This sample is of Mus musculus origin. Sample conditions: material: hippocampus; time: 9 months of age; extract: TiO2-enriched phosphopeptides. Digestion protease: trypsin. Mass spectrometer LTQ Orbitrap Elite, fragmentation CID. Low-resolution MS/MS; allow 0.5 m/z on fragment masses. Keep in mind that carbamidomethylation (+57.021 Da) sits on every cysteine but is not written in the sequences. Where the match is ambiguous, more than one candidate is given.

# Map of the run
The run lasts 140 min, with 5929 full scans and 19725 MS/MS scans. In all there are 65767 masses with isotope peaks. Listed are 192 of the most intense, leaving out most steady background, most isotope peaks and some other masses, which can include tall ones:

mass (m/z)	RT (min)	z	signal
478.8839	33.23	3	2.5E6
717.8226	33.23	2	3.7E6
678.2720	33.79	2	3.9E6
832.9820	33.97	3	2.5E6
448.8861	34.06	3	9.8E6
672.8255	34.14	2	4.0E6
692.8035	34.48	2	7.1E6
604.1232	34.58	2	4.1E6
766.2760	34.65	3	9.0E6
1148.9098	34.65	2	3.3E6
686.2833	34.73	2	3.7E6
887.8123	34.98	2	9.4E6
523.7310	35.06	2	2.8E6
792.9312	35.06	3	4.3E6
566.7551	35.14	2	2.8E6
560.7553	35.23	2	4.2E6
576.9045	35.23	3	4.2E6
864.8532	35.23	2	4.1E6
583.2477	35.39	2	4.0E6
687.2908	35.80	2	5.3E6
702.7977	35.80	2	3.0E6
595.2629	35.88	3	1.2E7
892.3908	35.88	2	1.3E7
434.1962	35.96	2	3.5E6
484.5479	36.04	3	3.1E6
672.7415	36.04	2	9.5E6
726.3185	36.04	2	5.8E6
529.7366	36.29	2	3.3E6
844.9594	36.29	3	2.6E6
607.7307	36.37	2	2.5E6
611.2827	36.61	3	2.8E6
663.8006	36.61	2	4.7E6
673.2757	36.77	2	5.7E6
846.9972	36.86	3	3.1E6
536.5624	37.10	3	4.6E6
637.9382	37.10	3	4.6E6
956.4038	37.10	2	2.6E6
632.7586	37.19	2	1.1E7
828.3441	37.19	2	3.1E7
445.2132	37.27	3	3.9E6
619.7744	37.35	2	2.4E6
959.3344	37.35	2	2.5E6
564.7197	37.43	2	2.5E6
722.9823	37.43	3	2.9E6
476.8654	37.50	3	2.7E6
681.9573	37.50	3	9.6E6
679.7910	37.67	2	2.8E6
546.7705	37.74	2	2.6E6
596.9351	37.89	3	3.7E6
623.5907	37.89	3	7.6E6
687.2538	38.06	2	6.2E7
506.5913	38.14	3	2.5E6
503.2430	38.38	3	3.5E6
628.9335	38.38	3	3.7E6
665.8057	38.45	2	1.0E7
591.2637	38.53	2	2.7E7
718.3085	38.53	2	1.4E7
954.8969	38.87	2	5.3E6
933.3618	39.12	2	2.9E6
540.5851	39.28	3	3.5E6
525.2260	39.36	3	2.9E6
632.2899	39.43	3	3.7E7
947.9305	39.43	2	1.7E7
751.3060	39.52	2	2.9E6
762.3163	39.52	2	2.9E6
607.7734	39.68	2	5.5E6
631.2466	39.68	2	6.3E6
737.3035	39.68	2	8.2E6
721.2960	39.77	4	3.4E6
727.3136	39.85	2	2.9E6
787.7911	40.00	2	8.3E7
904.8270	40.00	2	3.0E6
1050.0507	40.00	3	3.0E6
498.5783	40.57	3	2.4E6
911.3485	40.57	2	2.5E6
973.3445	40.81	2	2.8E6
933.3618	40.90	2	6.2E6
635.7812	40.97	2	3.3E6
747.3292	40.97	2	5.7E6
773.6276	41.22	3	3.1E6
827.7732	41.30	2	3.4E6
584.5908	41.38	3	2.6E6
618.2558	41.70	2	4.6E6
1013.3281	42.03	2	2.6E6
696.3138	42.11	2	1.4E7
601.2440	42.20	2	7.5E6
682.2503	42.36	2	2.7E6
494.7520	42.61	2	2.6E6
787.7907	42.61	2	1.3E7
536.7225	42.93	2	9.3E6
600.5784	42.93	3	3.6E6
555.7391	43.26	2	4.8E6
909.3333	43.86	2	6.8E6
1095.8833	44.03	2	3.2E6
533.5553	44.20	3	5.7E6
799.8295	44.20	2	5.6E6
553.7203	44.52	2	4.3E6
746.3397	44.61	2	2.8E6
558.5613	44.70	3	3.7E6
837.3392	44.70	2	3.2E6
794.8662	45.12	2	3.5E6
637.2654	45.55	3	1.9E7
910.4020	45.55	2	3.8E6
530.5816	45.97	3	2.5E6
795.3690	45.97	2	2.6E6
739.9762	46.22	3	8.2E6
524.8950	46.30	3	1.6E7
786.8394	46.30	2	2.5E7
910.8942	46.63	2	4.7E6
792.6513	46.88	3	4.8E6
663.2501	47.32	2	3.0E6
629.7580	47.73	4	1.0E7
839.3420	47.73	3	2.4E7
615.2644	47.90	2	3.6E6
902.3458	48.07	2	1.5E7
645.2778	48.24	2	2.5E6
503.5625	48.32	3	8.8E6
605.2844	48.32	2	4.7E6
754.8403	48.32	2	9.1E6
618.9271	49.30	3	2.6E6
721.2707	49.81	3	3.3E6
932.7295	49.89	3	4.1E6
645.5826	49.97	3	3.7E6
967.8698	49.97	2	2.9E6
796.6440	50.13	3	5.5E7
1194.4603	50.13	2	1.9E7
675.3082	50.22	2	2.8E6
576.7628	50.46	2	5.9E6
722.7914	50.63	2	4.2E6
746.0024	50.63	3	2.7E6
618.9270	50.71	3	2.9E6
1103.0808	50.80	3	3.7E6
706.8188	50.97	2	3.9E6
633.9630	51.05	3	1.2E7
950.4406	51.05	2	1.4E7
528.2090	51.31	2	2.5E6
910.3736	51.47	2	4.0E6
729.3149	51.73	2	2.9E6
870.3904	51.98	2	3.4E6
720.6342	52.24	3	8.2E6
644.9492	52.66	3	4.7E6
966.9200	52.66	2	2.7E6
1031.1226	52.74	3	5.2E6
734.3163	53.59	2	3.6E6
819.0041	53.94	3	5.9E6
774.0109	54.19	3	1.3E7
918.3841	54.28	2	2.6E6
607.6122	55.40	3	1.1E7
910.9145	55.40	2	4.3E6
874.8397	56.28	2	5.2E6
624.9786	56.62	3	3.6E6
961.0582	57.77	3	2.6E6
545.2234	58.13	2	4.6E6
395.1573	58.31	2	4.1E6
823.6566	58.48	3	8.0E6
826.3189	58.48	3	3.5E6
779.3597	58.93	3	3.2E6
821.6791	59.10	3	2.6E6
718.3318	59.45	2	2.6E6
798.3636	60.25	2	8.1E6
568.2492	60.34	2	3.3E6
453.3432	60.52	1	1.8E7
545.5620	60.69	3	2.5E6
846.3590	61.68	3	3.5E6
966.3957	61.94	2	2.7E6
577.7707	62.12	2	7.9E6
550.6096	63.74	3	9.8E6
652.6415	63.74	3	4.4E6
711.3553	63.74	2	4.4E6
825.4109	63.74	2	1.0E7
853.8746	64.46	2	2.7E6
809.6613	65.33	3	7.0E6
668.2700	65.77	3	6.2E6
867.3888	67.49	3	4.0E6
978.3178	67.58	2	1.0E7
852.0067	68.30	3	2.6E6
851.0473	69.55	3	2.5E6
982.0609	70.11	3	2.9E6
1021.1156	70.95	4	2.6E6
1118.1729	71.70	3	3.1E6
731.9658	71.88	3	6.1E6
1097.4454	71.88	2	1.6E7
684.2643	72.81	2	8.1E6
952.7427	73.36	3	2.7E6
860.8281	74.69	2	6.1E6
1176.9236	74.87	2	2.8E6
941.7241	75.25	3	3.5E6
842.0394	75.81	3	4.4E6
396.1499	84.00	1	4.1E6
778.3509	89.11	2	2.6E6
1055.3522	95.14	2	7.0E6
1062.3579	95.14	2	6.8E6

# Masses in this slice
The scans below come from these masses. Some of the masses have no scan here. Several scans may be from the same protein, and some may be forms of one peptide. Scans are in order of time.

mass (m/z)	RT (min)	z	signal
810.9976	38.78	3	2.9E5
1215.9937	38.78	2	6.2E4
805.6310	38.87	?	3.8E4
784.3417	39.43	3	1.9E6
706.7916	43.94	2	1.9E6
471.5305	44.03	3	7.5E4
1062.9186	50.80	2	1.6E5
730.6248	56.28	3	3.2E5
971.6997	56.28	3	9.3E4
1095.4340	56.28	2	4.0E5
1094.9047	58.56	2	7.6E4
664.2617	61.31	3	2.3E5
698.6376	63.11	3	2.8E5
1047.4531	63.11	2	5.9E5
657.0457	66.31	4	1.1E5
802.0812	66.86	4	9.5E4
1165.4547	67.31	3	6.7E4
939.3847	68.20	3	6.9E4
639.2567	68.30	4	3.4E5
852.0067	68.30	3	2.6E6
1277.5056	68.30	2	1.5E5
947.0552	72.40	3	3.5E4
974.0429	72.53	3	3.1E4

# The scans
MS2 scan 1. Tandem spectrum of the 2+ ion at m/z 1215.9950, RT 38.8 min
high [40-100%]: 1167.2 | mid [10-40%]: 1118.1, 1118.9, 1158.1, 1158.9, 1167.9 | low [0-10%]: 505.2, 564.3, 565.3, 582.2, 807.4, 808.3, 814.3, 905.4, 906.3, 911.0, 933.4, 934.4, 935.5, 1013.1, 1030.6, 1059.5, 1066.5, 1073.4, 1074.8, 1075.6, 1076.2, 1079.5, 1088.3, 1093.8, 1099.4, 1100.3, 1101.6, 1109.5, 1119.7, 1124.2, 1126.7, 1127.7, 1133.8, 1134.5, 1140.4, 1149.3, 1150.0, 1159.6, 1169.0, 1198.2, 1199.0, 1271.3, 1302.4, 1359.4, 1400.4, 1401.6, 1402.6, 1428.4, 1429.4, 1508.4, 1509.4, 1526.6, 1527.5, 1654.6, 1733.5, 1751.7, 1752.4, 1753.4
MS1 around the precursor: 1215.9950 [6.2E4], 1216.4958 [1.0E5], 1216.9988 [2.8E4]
Matched peaks: 933.4 (y8) | 1526.6 (y14) | 1751.7 (y16) | 1124.2 (y21²⁺) | 1159.6 (y22²⁺) | 905.4 (b9) | 1509.4 (y14-NH3) | 1733.5 (y16-H2O) | 911.0 (y17-H3PO4²⁺) | 582.2 (b7-H3PO4) | 807.4 (b9-H3PO4) | 1400.4 (b15-H3PO4) | 1167.2 (precursor-H3PO4²⁺) | 808.3 (b9-H3PO4 13C) | 906.3 (b9 13C) | 934.4 (y8 13C) | 1401.6 (b15-H3PO4 13C) | 1527.5 (y14 13C)
Suggested sequence: LAAGAES(ph)PQPASGNS(ph)PSEDDRSK
Certainty: 0.85
Close rivals: LAAGAES(ph)PQPASGNSPS(ph)EDDRSK (0.10)
The site of the modification is ambiguous.

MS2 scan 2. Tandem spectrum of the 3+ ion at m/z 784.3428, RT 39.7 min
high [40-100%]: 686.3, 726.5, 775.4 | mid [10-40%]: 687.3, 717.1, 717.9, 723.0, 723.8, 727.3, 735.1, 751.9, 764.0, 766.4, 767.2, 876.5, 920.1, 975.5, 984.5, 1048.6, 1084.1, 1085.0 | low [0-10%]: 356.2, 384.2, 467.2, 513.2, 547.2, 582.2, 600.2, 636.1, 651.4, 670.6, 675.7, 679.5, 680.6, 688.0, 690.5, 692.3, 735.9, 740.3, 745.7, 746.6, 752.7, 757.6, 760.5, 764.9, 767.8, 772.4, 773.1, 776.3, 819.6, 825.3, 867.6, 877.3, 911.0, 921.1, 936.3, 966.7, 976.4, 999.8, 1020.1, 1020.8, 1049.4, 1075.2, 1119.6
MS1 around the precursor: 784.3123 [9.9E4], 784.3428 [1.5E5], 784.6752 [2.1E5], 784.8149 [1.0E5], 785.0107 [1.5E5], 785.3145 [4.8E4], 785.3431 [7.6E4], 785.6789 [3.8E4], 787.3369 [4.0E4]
Matched peaks: 764.0 (y14²⁺) | 876.5 (y16²⁺) | 920.1 (y17²⁺) | 984.5 (y18²⁺) | 1020.1 (y19²⁺) | 1048.6 (y20²⁺) | 1084.1 (y21²⁺) | 723.0 (y21³⁺) | 384.2 (b5) | 513.2 (b6) | 600.2 (b7) | 582.2 (b7-H2O) | 975.5 (y18-H2O²⁺ or b11-H2O) | 751.9 (precursor-H3PO4³⁺)
Suggested sequence: LAAGAESPQPASGNS(ph)PSEDDRSK
Certainty: 0.80
Close rivals: LAAGAESPQPAS(ph)GNSPSEDDRSK (0.05); LAAGAESPQPASGNSPS(ph)EDDRSK (0.05)
The site of the modification is ambiguous.

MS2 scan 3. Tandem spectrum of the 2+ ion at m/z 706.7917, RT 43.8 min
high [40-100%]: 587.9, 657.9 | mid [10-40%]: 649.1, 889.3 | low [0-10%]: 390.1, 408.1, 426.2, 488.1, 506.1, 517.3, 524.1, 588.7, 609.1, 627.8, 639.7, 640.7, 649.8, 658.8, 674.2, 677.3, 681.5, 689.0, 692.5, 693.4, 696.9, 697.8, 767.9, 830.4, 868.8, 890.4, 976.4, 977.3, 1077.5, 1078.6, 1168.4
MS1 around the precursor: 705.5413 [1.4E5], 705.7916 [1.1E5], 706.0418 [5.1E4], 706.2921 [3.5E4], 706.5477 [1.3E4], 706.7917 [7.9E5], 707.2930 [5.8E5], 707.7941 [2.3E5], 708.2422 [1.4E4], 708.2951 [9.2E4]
Matched peaks: 517.3 (y4) | 889.3 (y7) | 976.4 (y8) | 587.9 (y10²⁺) | 426.2 (b5-H3PO4) | 506.1 (b5-H2O) | 1168.4 (b11-H3PO4) | 657.9 (precursor-H3PO4²⁺) | 890.4 (y7 13C) | 977.3 (y8 13C)
Suggested sequence: S(ph)APTSPCDQELK
Certainty: 0.98
Close rivals: none in contention

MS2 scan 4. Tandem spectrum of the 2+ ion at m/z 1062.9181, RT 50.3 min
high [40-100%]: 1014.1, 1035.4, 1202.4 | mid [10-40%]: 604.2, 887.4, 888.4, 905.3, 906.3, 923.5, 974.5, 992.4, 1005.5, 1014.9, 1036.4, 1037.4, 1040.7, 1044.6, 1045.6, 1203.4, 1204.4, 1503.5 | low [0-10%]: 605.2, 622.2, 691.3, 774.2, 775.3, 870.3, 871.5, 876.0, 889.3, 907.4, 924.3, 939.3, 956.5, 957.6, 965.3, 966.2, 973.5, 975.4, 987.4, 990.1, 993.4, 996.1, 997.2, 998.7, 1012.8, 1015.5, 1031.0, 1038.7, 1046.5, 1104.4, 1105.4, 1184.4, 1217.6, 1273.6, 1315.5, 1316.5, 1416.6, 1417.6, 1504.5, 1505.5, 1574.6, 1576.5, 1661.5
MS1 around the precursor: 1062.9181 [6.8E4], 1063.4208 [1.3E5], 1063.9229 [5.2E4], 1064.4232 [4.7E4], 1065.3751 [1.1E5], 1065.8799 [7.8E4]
Matched peaks: 1035.4 (y9) | 1202.4 (y10) | 1315.5 (y11) | 1416.6 (y12) | 1503.5 (y13) | 1574.6 (y14) | 1661.5 (y15) | 1005.5 (y18²⁺) | 622.2 (b6) | 923.5 (b9) | 1104.4 (y10-H3PO4) | 1184.4 (y10-H2O) | 1217.6 (y11-H3PO4) | 956.5 (y18-H3PO4²⁺) | 604.2 (b6-H2O) | 691.3 (b7-H2O) | 905.3 (b9-H2O) | 992.4 (b10-H3PO4) | 1273.6 (b13-H3PO4) | 1014.1 (precursor-H3PO4²⁺) | 924.3 (b9 13C) | 1036.4 (y9 13C) | 1203.4 (y10 13C) | 1316.5 (y11 13C) | 1417.6 (y12 13C) | 1504.5 (y13 13C)
Suggested sequence: DYNASASTIS(ph)PPSSM(ox)EEDK
Certainty: 0.90
Close rivals: none in contention

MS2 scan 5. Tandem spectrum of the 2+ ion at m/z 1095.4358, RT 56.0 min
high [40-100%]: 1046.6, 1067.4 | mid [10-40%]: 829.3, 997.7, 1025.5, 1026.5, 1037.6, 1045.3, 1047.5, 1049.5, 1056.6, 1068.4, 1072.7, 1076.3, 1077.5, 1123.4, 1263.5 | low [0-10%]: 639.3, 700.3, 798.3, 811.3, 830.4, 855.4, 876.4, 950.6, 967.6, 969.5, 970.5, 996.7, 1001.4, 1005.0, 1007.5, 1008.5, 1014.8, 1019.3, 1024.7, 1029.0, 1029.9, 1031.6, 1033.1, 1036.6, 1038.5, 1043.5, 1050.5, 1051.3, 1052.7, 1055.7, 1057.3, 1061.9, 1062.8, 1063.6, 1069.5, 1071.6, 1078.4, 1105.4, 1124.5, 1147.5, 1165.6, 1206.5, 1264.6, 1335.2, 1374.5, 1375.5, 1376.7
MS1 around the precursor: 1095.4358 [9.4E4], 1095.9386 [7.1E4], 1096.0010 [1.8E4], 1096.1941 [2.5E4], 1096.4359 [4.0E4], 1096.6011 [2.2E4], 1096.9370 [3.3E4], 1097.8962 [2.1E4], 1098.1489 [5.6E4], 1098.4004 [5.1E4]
Matched peaks: 639.3 (y5) | 855.4 (y7) | 1067.4 (y9) | 1263.5 (y11) | 798.3 (b7) | 1123.4 (b10) | 969.5 (y9-H3PO4) | 1049.5 (y9-H2O) | 1165.6 (y11-H3PO4) | 1374.5 (y12-H2O) | 1007.5 (y17-H2O²⁺) | 700.3 (b7-H3PO4) | 829.3 (b8-H3PO4) | 1025.5 (b10-H3PO4) | 1105.4 (b10-H2O) | 1046.6 (precursor-H3PO4²⁺) | 830.4 (b8-H3PO4 13C) | 1026.5 (b10-H3PO4 13C) | 1124.5 (b10 13C) | 1264.6 (y11 13C)
Suggested sequence: ASLS(ph)PM(ox)DEPVPDSES(ph)PVEK
Certainty: 0.70
Close rivals: AS(ph)LSPM(ox)DEPVPDSES(ph)PVEK (0.25)
The site of the modification is ambiguous.

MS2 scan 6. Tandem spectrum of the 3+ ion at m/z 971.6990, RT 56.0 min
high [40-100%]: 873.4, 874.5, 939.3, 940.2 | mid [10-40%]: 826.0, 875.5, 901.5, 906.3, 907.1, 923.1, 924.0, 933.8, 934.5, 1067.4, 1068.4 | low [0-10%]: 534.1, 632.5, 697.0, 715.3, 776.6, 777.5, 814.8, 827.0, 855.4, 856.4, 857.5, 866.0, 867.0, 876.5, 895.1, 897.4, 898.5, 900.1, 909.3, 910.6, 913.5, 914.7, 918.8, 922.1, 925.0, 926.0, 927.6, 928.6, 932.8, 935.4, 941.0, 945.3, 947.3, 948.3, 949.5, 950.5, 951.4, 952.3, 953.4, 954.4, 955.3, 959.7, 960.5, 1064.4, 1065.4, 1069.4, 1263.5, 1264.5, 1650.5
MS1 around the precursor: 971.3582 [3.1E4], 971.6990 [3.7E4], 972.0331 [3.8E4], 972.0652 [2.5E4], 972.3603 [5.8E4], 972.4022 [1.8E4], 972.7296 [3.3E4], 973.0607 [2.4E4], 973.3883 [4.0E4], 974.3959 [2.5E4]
Matched peaks: 855.4 (y7) | 1067.4 (y9) | 1263.5 (y11) | 632.5 (y11²⁺) | 697.0 (y12²⁺) | 933.8 (y23³⁺) | 715.3 (b6) | 1650.5 (b13) | 826.0 (b13²⁺) | 924.0 (b15²⁺) | 953.4 (y8-NH3) | 897.4 (b8-H3PO4) | 939.3 (precursor-H3PO4³⁺) | 856.4 (y7 13C) | 898.5 (b8-H3PO4 13C) | 954.4 (y8-NH3 13C) | 1068.4 (y9 13C) | 1264.5 (y11 13C)
Suggested sequence: DENERAS(ph)LS(ph)PM(ox)DEPVPDSES(ph)PVEK
Certainty: 0.75
Close rivals: DENERAS(ph)LS(ph)PM(ox)DEPVPDS(ph)ESPVEK (0.10)
The site of the modification is ambiguous.

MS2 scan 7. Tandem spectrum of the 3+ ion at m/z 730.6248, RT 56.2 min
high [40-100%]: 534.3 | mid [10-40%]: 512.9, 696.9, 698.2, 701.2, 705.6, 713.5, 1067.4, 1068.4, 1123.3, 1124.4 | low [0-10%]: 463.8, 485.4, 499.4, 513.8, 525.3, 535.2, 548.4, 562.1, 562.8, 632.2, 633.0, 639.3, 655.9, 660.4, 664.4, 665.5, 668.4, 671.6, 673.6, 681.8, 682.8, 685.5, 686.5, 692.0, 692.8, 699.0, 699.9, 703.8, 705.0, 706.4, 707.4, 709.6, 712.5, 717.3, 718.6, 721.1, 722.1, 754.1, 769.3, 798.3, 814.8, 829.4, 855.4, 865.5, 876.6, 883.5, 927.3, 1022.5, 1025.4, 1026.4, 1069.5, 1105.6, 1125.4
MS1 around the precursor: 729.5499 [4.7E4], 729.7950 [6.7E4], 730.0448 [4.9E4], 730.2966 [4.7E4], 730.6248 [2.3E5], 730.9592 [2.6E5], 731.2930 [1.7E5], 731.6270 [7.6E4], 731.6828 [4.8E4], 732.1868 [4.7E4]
Matched peaks: 1067.4 (y9) | 534.3 (y9²⁺) | 632.2 (y11²⁺) | 696.9 (y12²⁺) | 798.3 (b7) | 927.3 (b8) | 512.9 (b9²⁺) | 1123.3 (b10) | 705.6 (y13-H3PO4²⁺) | 829.4 (b8-H3PO4) | 1025.4 (b10-H3PO4) | 562.1 (b11-H3PO4²⁺ or b10²⁺) | 698.2 (precursor-H3PO4³⁺) | 1026.4 (b10-H3PO4 13C) | 1068.4 (y9 13C) | 1124.4 (b10 13C)
Suggested sequence: ASLS(ph)PM(ox)DEPVPDSES(ph)PVEK
Certainty: 0.75
Close rivals: AS(ph)LSPM(ox)DEPVPDSES(ph)PVEK (0.20)
The site of the modification is ambiguous.

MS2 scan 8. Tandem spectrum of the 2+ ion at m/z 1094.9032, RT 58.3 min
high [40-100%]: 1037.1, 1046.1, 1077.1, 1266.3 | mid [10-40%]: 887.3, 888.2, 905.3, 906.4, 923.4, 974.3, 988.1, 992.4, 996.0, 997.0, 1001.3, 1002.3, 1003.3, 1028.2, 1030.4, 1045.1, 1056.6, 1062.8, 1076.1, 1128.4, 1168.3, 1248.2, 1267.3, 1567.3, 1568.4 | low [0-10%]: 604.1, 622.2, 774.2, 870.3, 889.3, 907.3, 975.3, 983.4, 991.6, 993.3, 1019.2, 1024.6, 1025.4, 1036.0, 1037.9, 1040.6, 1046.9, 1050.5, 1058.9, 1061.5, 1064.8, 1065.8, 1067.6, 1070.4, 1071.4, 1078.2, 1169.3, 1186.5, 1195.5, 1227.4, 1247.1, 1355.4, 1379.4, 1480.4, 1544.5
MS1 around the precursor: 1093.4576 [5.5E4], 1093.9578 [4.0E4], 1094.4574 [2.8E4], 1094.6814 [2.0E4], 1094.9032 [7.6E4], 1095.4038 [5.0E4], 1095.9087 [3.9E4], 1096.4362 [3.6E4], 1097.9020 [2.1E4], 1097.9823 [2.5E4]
Matched peaks: 905.3 (y7) | 1002.3 (y8) | 1266.3 (y10) | 1379.4 (y11) | 1480.4 (y12) | 1567.3 (y13) | 1037.1 (y18²⁺) | 622.2 (b6) | 923.4 (b9) | 887.3 (y7-H2O) | 888.2 (y7-NH3) | 1001.3 (y9-H3PO4) | 1168.3 (y10-H3PO4) | 604.1 (b6-H2O) | 992.4 (b10-H3PO4) | 1186.5 (b12-H3PO4) | 1046.1 (precursor-H3PO4²⁺) | 889.3 (y7-NH3 13C) | 906.4 (y7 13C) | 993.3 (b10-H3PO4 13C) | 1003.3 (y8 13C) | 1267.3 (y10 13C) | 1568.4 (y13 13C)
Suggested sequence: DYNASASTIS(ph)PPSS(ph)MEEDK
Certainty: 0.45
Close rivals: DYNASASTIS(ph)PPS(ph)SMEEDK (0.30); DYNASASTISPPS(ph)S(ph)MEEDK (0.20)
The site of the modification is ambiguous.

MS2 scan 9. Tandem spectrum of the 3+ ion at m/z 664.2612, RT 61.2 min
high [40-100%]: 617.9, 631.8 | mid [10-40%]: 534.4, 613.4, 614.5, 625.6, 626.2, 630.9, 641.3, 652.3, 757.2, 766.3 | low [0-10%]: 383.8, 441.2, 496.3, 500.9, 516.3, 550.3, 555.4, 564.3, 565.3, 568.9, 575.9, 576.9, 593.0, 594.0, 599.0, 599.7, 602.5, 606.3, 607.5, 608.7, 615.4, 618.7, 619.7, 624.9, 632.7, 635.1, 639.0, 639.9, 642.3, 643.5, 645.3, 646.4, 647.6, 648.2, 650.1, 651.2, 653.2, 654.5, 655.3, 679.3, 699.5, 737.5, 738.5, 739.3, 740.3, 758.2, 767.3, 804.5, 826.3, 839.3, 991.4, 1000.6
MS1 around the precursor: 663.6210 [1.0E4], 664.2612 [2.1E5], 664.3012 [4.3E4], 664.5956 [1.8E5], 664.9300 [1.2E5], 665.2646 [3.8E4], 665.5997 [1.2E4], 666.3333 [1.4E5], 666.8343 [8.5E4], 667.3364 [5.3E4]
Matched peaks: 679.3 (y7) | 766.3 (y8) | 534.4 (y11²⁺) | 617.9 (y12²⁺) | 757.2 (b6) | 613.4 (b10²⁺) | 739.3 (b6-H2O) | 826.3 (b7-H3PO4) | 631.8 (precursor-H3PO4³⁺) | 740.3 (b6-H2O 13C) | 758.2 (b6 13C) | 767.3 (y8 13C)
Suggested sequence: ESS(ph)PLYS(ph)PGFSDSTSAAK
Certainty: 0.75
Close rivals: ES(ph)SPLYS(ph)PGFSDSTSAAK (0.15)
The site of the modification is ambiguous.

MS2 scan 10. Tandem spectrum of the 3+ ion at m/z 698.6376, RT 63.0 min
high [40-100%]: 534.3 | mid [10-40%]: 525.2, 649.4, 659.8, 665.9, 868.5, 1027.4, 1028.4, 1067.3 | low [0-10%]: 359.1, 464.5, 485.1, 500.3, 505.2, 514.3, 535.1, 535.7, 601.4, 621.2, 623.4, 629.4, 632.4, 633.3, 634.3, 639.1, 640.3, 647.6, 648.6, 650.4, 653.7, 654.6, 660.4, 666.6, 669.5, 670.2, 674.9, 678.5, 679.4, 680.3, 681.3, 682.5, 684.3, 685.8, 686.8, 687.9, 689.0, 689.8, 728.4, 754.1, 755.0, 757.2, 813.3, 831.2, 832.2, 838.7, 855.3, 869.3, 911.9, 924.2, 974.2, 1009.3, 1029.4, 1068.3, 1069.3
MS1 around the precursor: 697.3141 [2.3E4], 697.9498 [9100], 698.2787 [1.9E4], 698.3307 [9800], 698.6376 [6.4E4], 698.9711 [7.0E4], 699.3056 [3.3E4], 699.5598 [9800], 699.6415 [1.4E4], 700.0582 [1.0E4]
Matched peaks: 639.1 (y5) | 1067.3 (y9) | 534.3 (y9²⁺) | 632.4 (y11²⁺) | 868.5 (y15²⁺) | 911.9 (y16²⁺) | 359.1 (b4) | 831.2 (b8) | 1027.4 (b10) | 514.3 (b10²⁺) | 728.4 (b14²⁺) | 670.2 (y6-H3PO4) | 525.2 (y9-H2O²⁺) | 1009.3 (b10-H2O) | 665.9 (precursor-H3PO4³⁺) | 640.3 (y5 13C) | 832.2 (b8 13C) | 1028.4 (b10 13C) | 1068.3 (y9 13C)
Suggested sequence: ASLSPMDEPVPDSES(ph)PVEK
Certainty: 0.98
Close rivals: none in contention

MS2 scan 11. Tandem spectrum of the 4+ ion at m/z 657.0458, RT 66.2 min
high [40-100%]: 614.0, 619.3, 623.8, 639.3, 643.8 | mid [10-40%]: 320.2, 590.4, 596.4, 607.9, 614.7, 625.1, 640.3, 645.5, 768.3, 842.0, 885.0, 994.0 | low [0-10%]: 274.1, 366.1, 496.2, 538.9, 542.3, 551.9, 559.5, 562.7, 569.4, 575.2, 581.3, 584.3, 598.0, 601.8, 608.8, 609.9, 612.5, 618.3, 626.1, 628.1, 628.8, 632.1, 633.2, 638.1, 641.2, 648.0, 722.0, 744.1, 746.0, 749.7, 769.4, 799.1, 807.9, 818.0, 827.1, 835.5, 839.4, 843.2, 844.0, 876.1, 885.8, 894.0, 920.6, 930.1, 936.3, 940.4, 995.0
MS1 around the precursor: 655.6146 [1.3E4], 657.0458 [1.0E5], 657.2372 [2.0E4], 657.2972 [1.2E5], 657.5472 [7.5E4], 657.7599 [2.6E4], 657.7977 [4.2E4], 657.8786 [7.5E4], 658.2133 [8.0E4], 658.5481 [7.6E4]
Matched peaks: 542.3 (y4) | 639.3 (y5) | 320.2 (y5²⁺) | 768.3 (y6) | 839.4 (y7) | 940.4 (y8) | 581.3 (b6) | 807.9 (b16²⁺) | 894.0 (b18²⁺) | 994.0 (b20²⁺) | 885.0 (b18-H2O²⁺) | 274.1 (a3) | 640.3 (y5 13C) | 769.4 (y6 13C)
Suggested sequence: ETAAAHQASSS(ph)PPIDAATAEPYGFR
Certainty: 0.60
Close rivals: ETAAAHQAS(ph)SSPPIDAATAEPYGFR (0.15); ETAAAHQASS(ph)SPPIDAATAEPYGFR (0.10)
The site of the modification is ambiguous.

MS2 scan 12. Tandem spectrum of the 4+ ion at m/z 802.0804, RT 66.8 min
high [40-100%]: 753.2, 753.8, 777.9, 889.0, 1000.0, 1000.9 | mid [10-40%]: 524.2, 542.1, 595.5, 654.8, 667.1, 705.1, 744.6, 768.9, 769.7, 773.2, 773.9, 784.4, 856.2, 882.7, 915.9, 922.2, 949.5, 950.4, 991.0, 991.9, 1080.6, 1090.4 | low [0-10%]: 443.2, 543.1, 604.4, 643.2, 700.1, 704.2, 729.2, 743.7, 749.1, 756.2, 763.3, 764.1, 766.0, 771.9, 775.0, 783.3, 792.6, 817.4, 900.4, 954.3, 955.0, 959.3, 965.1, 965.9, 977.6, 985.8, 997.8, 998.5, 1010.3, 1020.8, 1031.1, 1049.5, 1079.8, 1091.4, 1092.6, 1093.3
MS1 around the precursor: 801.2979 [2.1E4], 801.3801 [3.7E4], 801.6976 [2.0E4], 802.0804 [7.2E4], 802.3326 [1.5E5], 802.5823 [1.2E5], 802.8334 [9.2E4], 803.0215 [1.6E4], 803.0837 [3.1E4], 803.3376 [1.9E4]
Matched peaks: 756.2 (y6) | 1000.0 (y17²⁺) | 1049.5 (y18²⁺) | 700.1 (y18³⁺) | 1093.3 (y19²⁺) | 729.2 (y19³⁺) | 771.9 (y20³⁺) | 889.0 (y23³⁺) | 955.0 (y25³⁺) | 443.2 (b4) | 998.5 (b19²⁺) | 1031.1 (b20-H3PO4²⁺) | 524.2 (y8²⁺ or b5-H2O) | 777.9 (precursor-H3PO4⁴⁺)
Suggested sequence: TLEVVS(ph)PSQSVTGSAGHT(ph)PYYQS(ph)PTDEK
Certainty: 0.25
Close rivals: TLEVVS(ph)PSQSVTGS(ph)AGHTPYYQS(ph)PTDEK (0.20); TLEVVS(ph)PSQSVTGSAGHTPYYQS(ph)PT(ph)DEK (0.15); TLEVVS(ph)PSQSVTGSAGHTPYY(ph)QS(ph)PTDEK (0.15)
The site of the modification is ambiguous.

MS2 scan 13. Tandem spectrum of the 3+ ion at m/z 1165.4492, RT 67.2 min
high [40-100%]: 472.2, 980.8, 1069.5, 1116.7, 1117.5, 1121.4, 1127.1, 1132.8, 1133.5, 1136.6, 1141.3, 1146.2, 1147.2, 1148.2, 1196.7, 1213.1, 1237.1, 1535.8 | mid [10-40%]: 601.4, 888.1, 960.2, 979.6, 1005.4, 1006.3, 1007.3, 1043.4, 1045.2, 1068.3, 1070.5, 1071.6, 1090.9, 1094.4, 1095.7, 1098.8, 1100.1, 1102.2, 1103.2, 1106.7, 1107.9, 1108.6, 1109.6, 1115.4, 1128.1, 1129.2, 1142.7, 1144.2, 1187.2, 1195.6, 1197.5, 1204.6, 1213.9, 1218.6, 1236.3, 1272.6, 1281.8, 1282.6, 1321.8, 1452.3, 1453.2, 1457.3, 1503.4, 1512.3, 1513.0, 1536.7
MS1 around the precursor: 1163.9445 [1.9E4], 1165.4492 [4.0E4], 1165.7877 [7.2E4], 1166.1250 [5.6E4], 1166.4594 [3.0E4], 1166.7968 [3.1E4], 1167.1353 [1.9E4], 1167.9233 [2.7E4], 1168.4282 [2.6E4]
Matched peaks: 472.2 (y4) | 601.4 (y5) | 1069.5 (y9) | 980.8 (y17²⁺) | 1045.2 (y18²⁺) | 1095.7 (y19²⁺) | 1146.2 (y20²⁺) | 1196.7 (y21²⁺) | 1281.8 (y23²⁺) | 1452.3 (y26²⁺) | 1535.8 (y27²⁺) | 1103.2 (b10) | 1098.8 (b20²⁺) | 1512.3 (b27²⁺) | 1272.6 (y23-H2O²⁺) | 1005.4 (b10-H3PO4) | 1204.6 (b22-H2O²⁺ or b11) | 1213.1 (b23-H3PO4²⁺ or b22²⁺) | 1132.8 (precursor-H3PO4³⁺) | 1006.3 (b10-H3PO4 13C) | 1070.5 (y9 13C)
Suggested sequence: GS(ph)AES(ph)PDEGITTTEGEGECEQTPEELEPVEK
Certainty: 0.80
Close rivals: none in contention

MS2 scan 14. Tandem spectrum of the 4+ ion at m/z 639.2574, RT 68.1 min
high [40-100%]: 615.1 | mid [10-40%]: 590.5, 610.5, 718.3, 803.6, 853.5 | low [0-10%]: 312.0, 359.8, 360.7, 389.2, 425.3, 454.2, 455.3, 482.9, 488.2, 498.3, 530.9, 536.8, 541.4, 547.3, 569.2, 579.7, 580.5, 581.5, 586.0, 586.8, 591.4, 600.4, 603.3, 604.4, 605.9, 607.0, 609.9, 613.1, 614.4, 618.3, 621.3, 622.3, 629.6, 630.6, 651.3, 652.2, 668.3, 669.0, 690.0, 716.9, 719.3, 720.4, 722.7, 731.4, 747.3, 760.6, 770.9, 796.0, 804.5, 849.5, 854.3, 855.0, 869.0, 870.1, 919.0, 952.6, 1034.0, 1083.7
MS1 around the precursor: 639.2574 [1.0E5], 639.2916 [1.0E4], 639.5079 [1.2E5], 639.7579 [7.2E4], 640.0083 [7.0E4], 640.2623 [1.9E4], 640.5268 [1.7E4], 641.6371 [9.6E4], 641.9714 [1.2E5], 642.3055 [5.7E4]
Matched peaks: 603.3 (y5) | 718.3 (y6) | 849.5 (y7) | 869.0 (y15²⁺) | 651.3 (b5) | 731.4 (b12²⁺) | 796.0 (b13²⁺) | 853.5 (b14²⁺) | 919.0 (b15²⁺) | 613.1 (b15³⁺) | 803.6 (b20³⁺) | 360.7 (b6-H3PO4²⁺) | 615.1 (precursor-H3PO4⁴⁺) | 604.4 (y5 13C) | 652.2 (b5 13C) | 719.3 (y6 13C)
Suggested sequence: RES(ph)VVS(ph)GDDRAEEDMDDVLEK
Certainty: 0.99
Close rivals: none in contention

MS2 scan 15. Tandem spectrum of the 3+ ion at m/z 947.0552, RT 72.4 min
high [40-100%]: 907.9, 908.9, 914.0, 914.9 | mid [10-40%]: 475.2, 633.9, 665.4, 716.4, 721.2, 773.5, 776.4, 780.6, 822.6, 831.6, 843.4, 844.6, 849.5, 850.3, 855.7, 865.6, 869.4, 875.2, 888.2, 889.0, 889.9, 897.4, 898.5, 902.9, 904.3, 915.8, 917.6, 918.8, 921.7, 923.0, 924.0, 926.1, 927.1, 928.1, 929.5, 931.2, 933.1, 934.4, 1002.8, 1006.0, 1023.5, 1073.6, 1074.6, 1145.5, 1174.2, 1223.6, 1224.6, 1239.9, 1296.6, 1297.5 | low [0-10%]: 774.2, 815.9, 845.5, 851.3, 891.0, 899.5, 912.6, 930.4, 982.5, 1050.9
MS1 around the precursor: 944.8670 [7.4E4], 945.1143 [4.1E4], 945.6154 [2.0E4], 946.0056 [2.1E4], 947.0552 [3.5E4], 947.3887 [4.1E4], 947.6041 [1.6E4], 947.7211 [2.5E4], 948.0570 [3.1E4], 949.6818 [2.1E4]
Matched peaks: 475.2 (y4) | 850.3 (y7) | 780.6 (y13²⁺) | 1023.5 (y17²⁺) | 1296.6 (b22²⁺) | 917.6 (y16-H3PO4²⁺) | 1239.9 (y21²⁺ or b21²⁺) | 914.0 (precursor-H3PO4³⁺) | 851.3 (y7 13C)
Suggested sequence: DVM(ox)SDETNNEETES(ph)PSQEFVNITK
Certainty: 0.65
Close rivals: DVM(ox)SDETNNEETESPS(ph)QEFVNITK (0.20)
The site of the modification is ambiguous.

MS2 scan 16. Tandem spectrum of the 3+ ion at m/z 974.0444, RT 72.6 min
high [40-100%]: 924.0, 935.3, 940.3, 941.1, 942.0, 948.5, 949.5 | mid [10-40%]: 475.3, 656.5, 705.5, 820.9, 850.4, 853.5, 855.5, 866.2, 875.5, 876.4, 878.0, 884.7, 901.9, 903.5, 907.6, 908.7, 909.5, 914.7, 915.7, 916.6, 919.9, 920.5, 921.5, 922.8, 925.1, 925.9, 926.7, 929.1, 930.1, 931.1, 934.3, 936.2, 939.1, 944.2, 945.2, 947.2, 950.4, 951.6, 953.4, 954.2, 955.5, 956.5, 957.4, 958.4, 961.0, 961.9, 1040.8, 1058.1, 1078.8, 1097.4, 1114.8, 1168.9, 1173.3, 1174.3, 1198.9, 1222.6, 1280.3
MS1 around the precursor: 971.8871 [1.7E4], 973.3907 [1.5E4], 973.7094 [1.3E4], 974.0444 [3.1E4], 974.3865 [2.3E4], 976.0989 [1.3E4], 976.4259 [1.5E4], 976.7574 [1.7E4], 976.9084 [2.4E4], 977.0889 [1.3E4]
Matched peaks: 475.3 (y4) | 850.4 (y7) | 705.5 (y11²⁺) | 1173.3 (b19²⁺) | 1174.3 (b20-H3PO4²⁺) | 1280.3 (b11 or b21²⁺) | 941.1 (precursor-H3PO4³⁺)
Suggested sequence: DVM(ox)SDETNNEETES(ph)PS(ph)QEFVNITK picked at isotope +1
Certainty: 0.55
Close rivals: DVM(ox)SDETNNEET(ph)ES(ph)PSQEFVNITK picked at isotope +1 (0.05)
The site of the modification is ambiguous.

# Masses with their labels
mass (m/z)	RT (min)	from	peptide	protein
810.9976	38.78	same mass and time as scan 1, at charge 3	LAAGAES(ph)PQPASGNS(ph)PSEDDRSK (site uncertain)	Prkce
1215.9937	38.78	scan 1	LAAGAES(ph)PQPASGNS(ph)PSEDDRSK (site uncertain)	Prkce
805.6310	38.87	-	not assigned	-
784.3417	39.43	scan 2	LAAGAESPQPASGNS(ph)PSEDDRSK (site uncertain)	Prkce
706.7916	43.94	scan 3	S(ph)APTSPCDQELK	Prkce
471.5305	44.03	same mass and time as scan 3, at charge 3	S(ph)APTSPCDQELK	Prkce
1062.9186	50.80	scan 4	DYNASASTIS(ph)PPSSM(ox)EEDK	Map1b
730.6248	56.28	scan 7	ASLS(ph)PM(ox)DEPVPDSES(ph)PVEK (site uncertain)	Map1b
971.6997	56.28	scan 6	DENERAS(ph)LS(ph)PM(ox)DEPVPDSES(ph)PVEK (site uncertain)	Map1b
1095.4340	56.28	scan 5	ASLS(ph)PM(ox)DEPVPDSES(ph)PVEK (site uncertain)	Map1b
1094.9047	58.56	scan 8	DYNASASTIS(ph)PPSS(ph)MEEDK (site uncertain)	Map1b
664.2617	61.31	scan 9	ESS(ph)PLYS(ph)PGFSDSTSAAK (site uncertain)	Map1b
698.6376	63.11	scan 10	ASLSPMDEPVPDSES(ph)PVEK	Map1b
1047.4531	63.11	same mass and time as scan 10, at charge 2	ASLSPMDEPVPDSES(ph)PVEK	Map1b
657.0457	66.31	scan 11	ETAAAHQASSS(ph)PPIDAATAEPYGFR (site uncertain)	Map1b
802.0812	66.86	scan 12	TLEVVS(ph)PSQSVTGSAGHT(ph)PYYQS(ph)PTDEK (only a guess)	Map1b, if the peptide is right
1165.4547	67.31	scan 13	GS(ph)AES(ph)PDEGITTTEGEGECEQTPEELEPVEK (uncertain)	Map1b, if the peptide is right
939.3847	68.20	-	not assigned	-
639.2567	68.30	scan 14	RES(ph)VVS(ph)GDDRAEEDMDDVLEK	Map1b
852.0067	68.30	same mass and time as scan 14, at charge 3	RES(ph)VVS(ph)GDDRAEEDMDDVLEK	Map1b
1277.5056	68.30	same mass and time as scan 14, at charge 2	RES(ph)VVS(ph)GDDRAEEDMDDVLEK	Map1b
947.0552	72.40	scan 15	DVM(ox)SDETNNEETES(ph)PSQEFVNITK (site uncertain)	Map1b
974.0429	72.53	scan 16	DVM(ox)SDETNNEETES(ph)PS(ph)QEFVNITK picked at isotope +1 (uncertain)	Map1b, if the peptide is right

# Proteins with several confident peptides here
- Scans 1, 2 and 3: 2 peptides of Protein kinase C epsilon type (Prkce, P16054). These scans cover residues 323-357 of its 737 residues.
- Scans 4, 5, 6, 7, 8, 9, 10, 11, 14 and 15: 7 peptides of Microtubule-associated protein 1B (Map1b, P14873). These scans cover residues 987-1007, 1138-1161, 1195-1213, 1365-1388 and 1787-1829 of its 2464 residues. Scans 12, 13 and 16 may belong here too.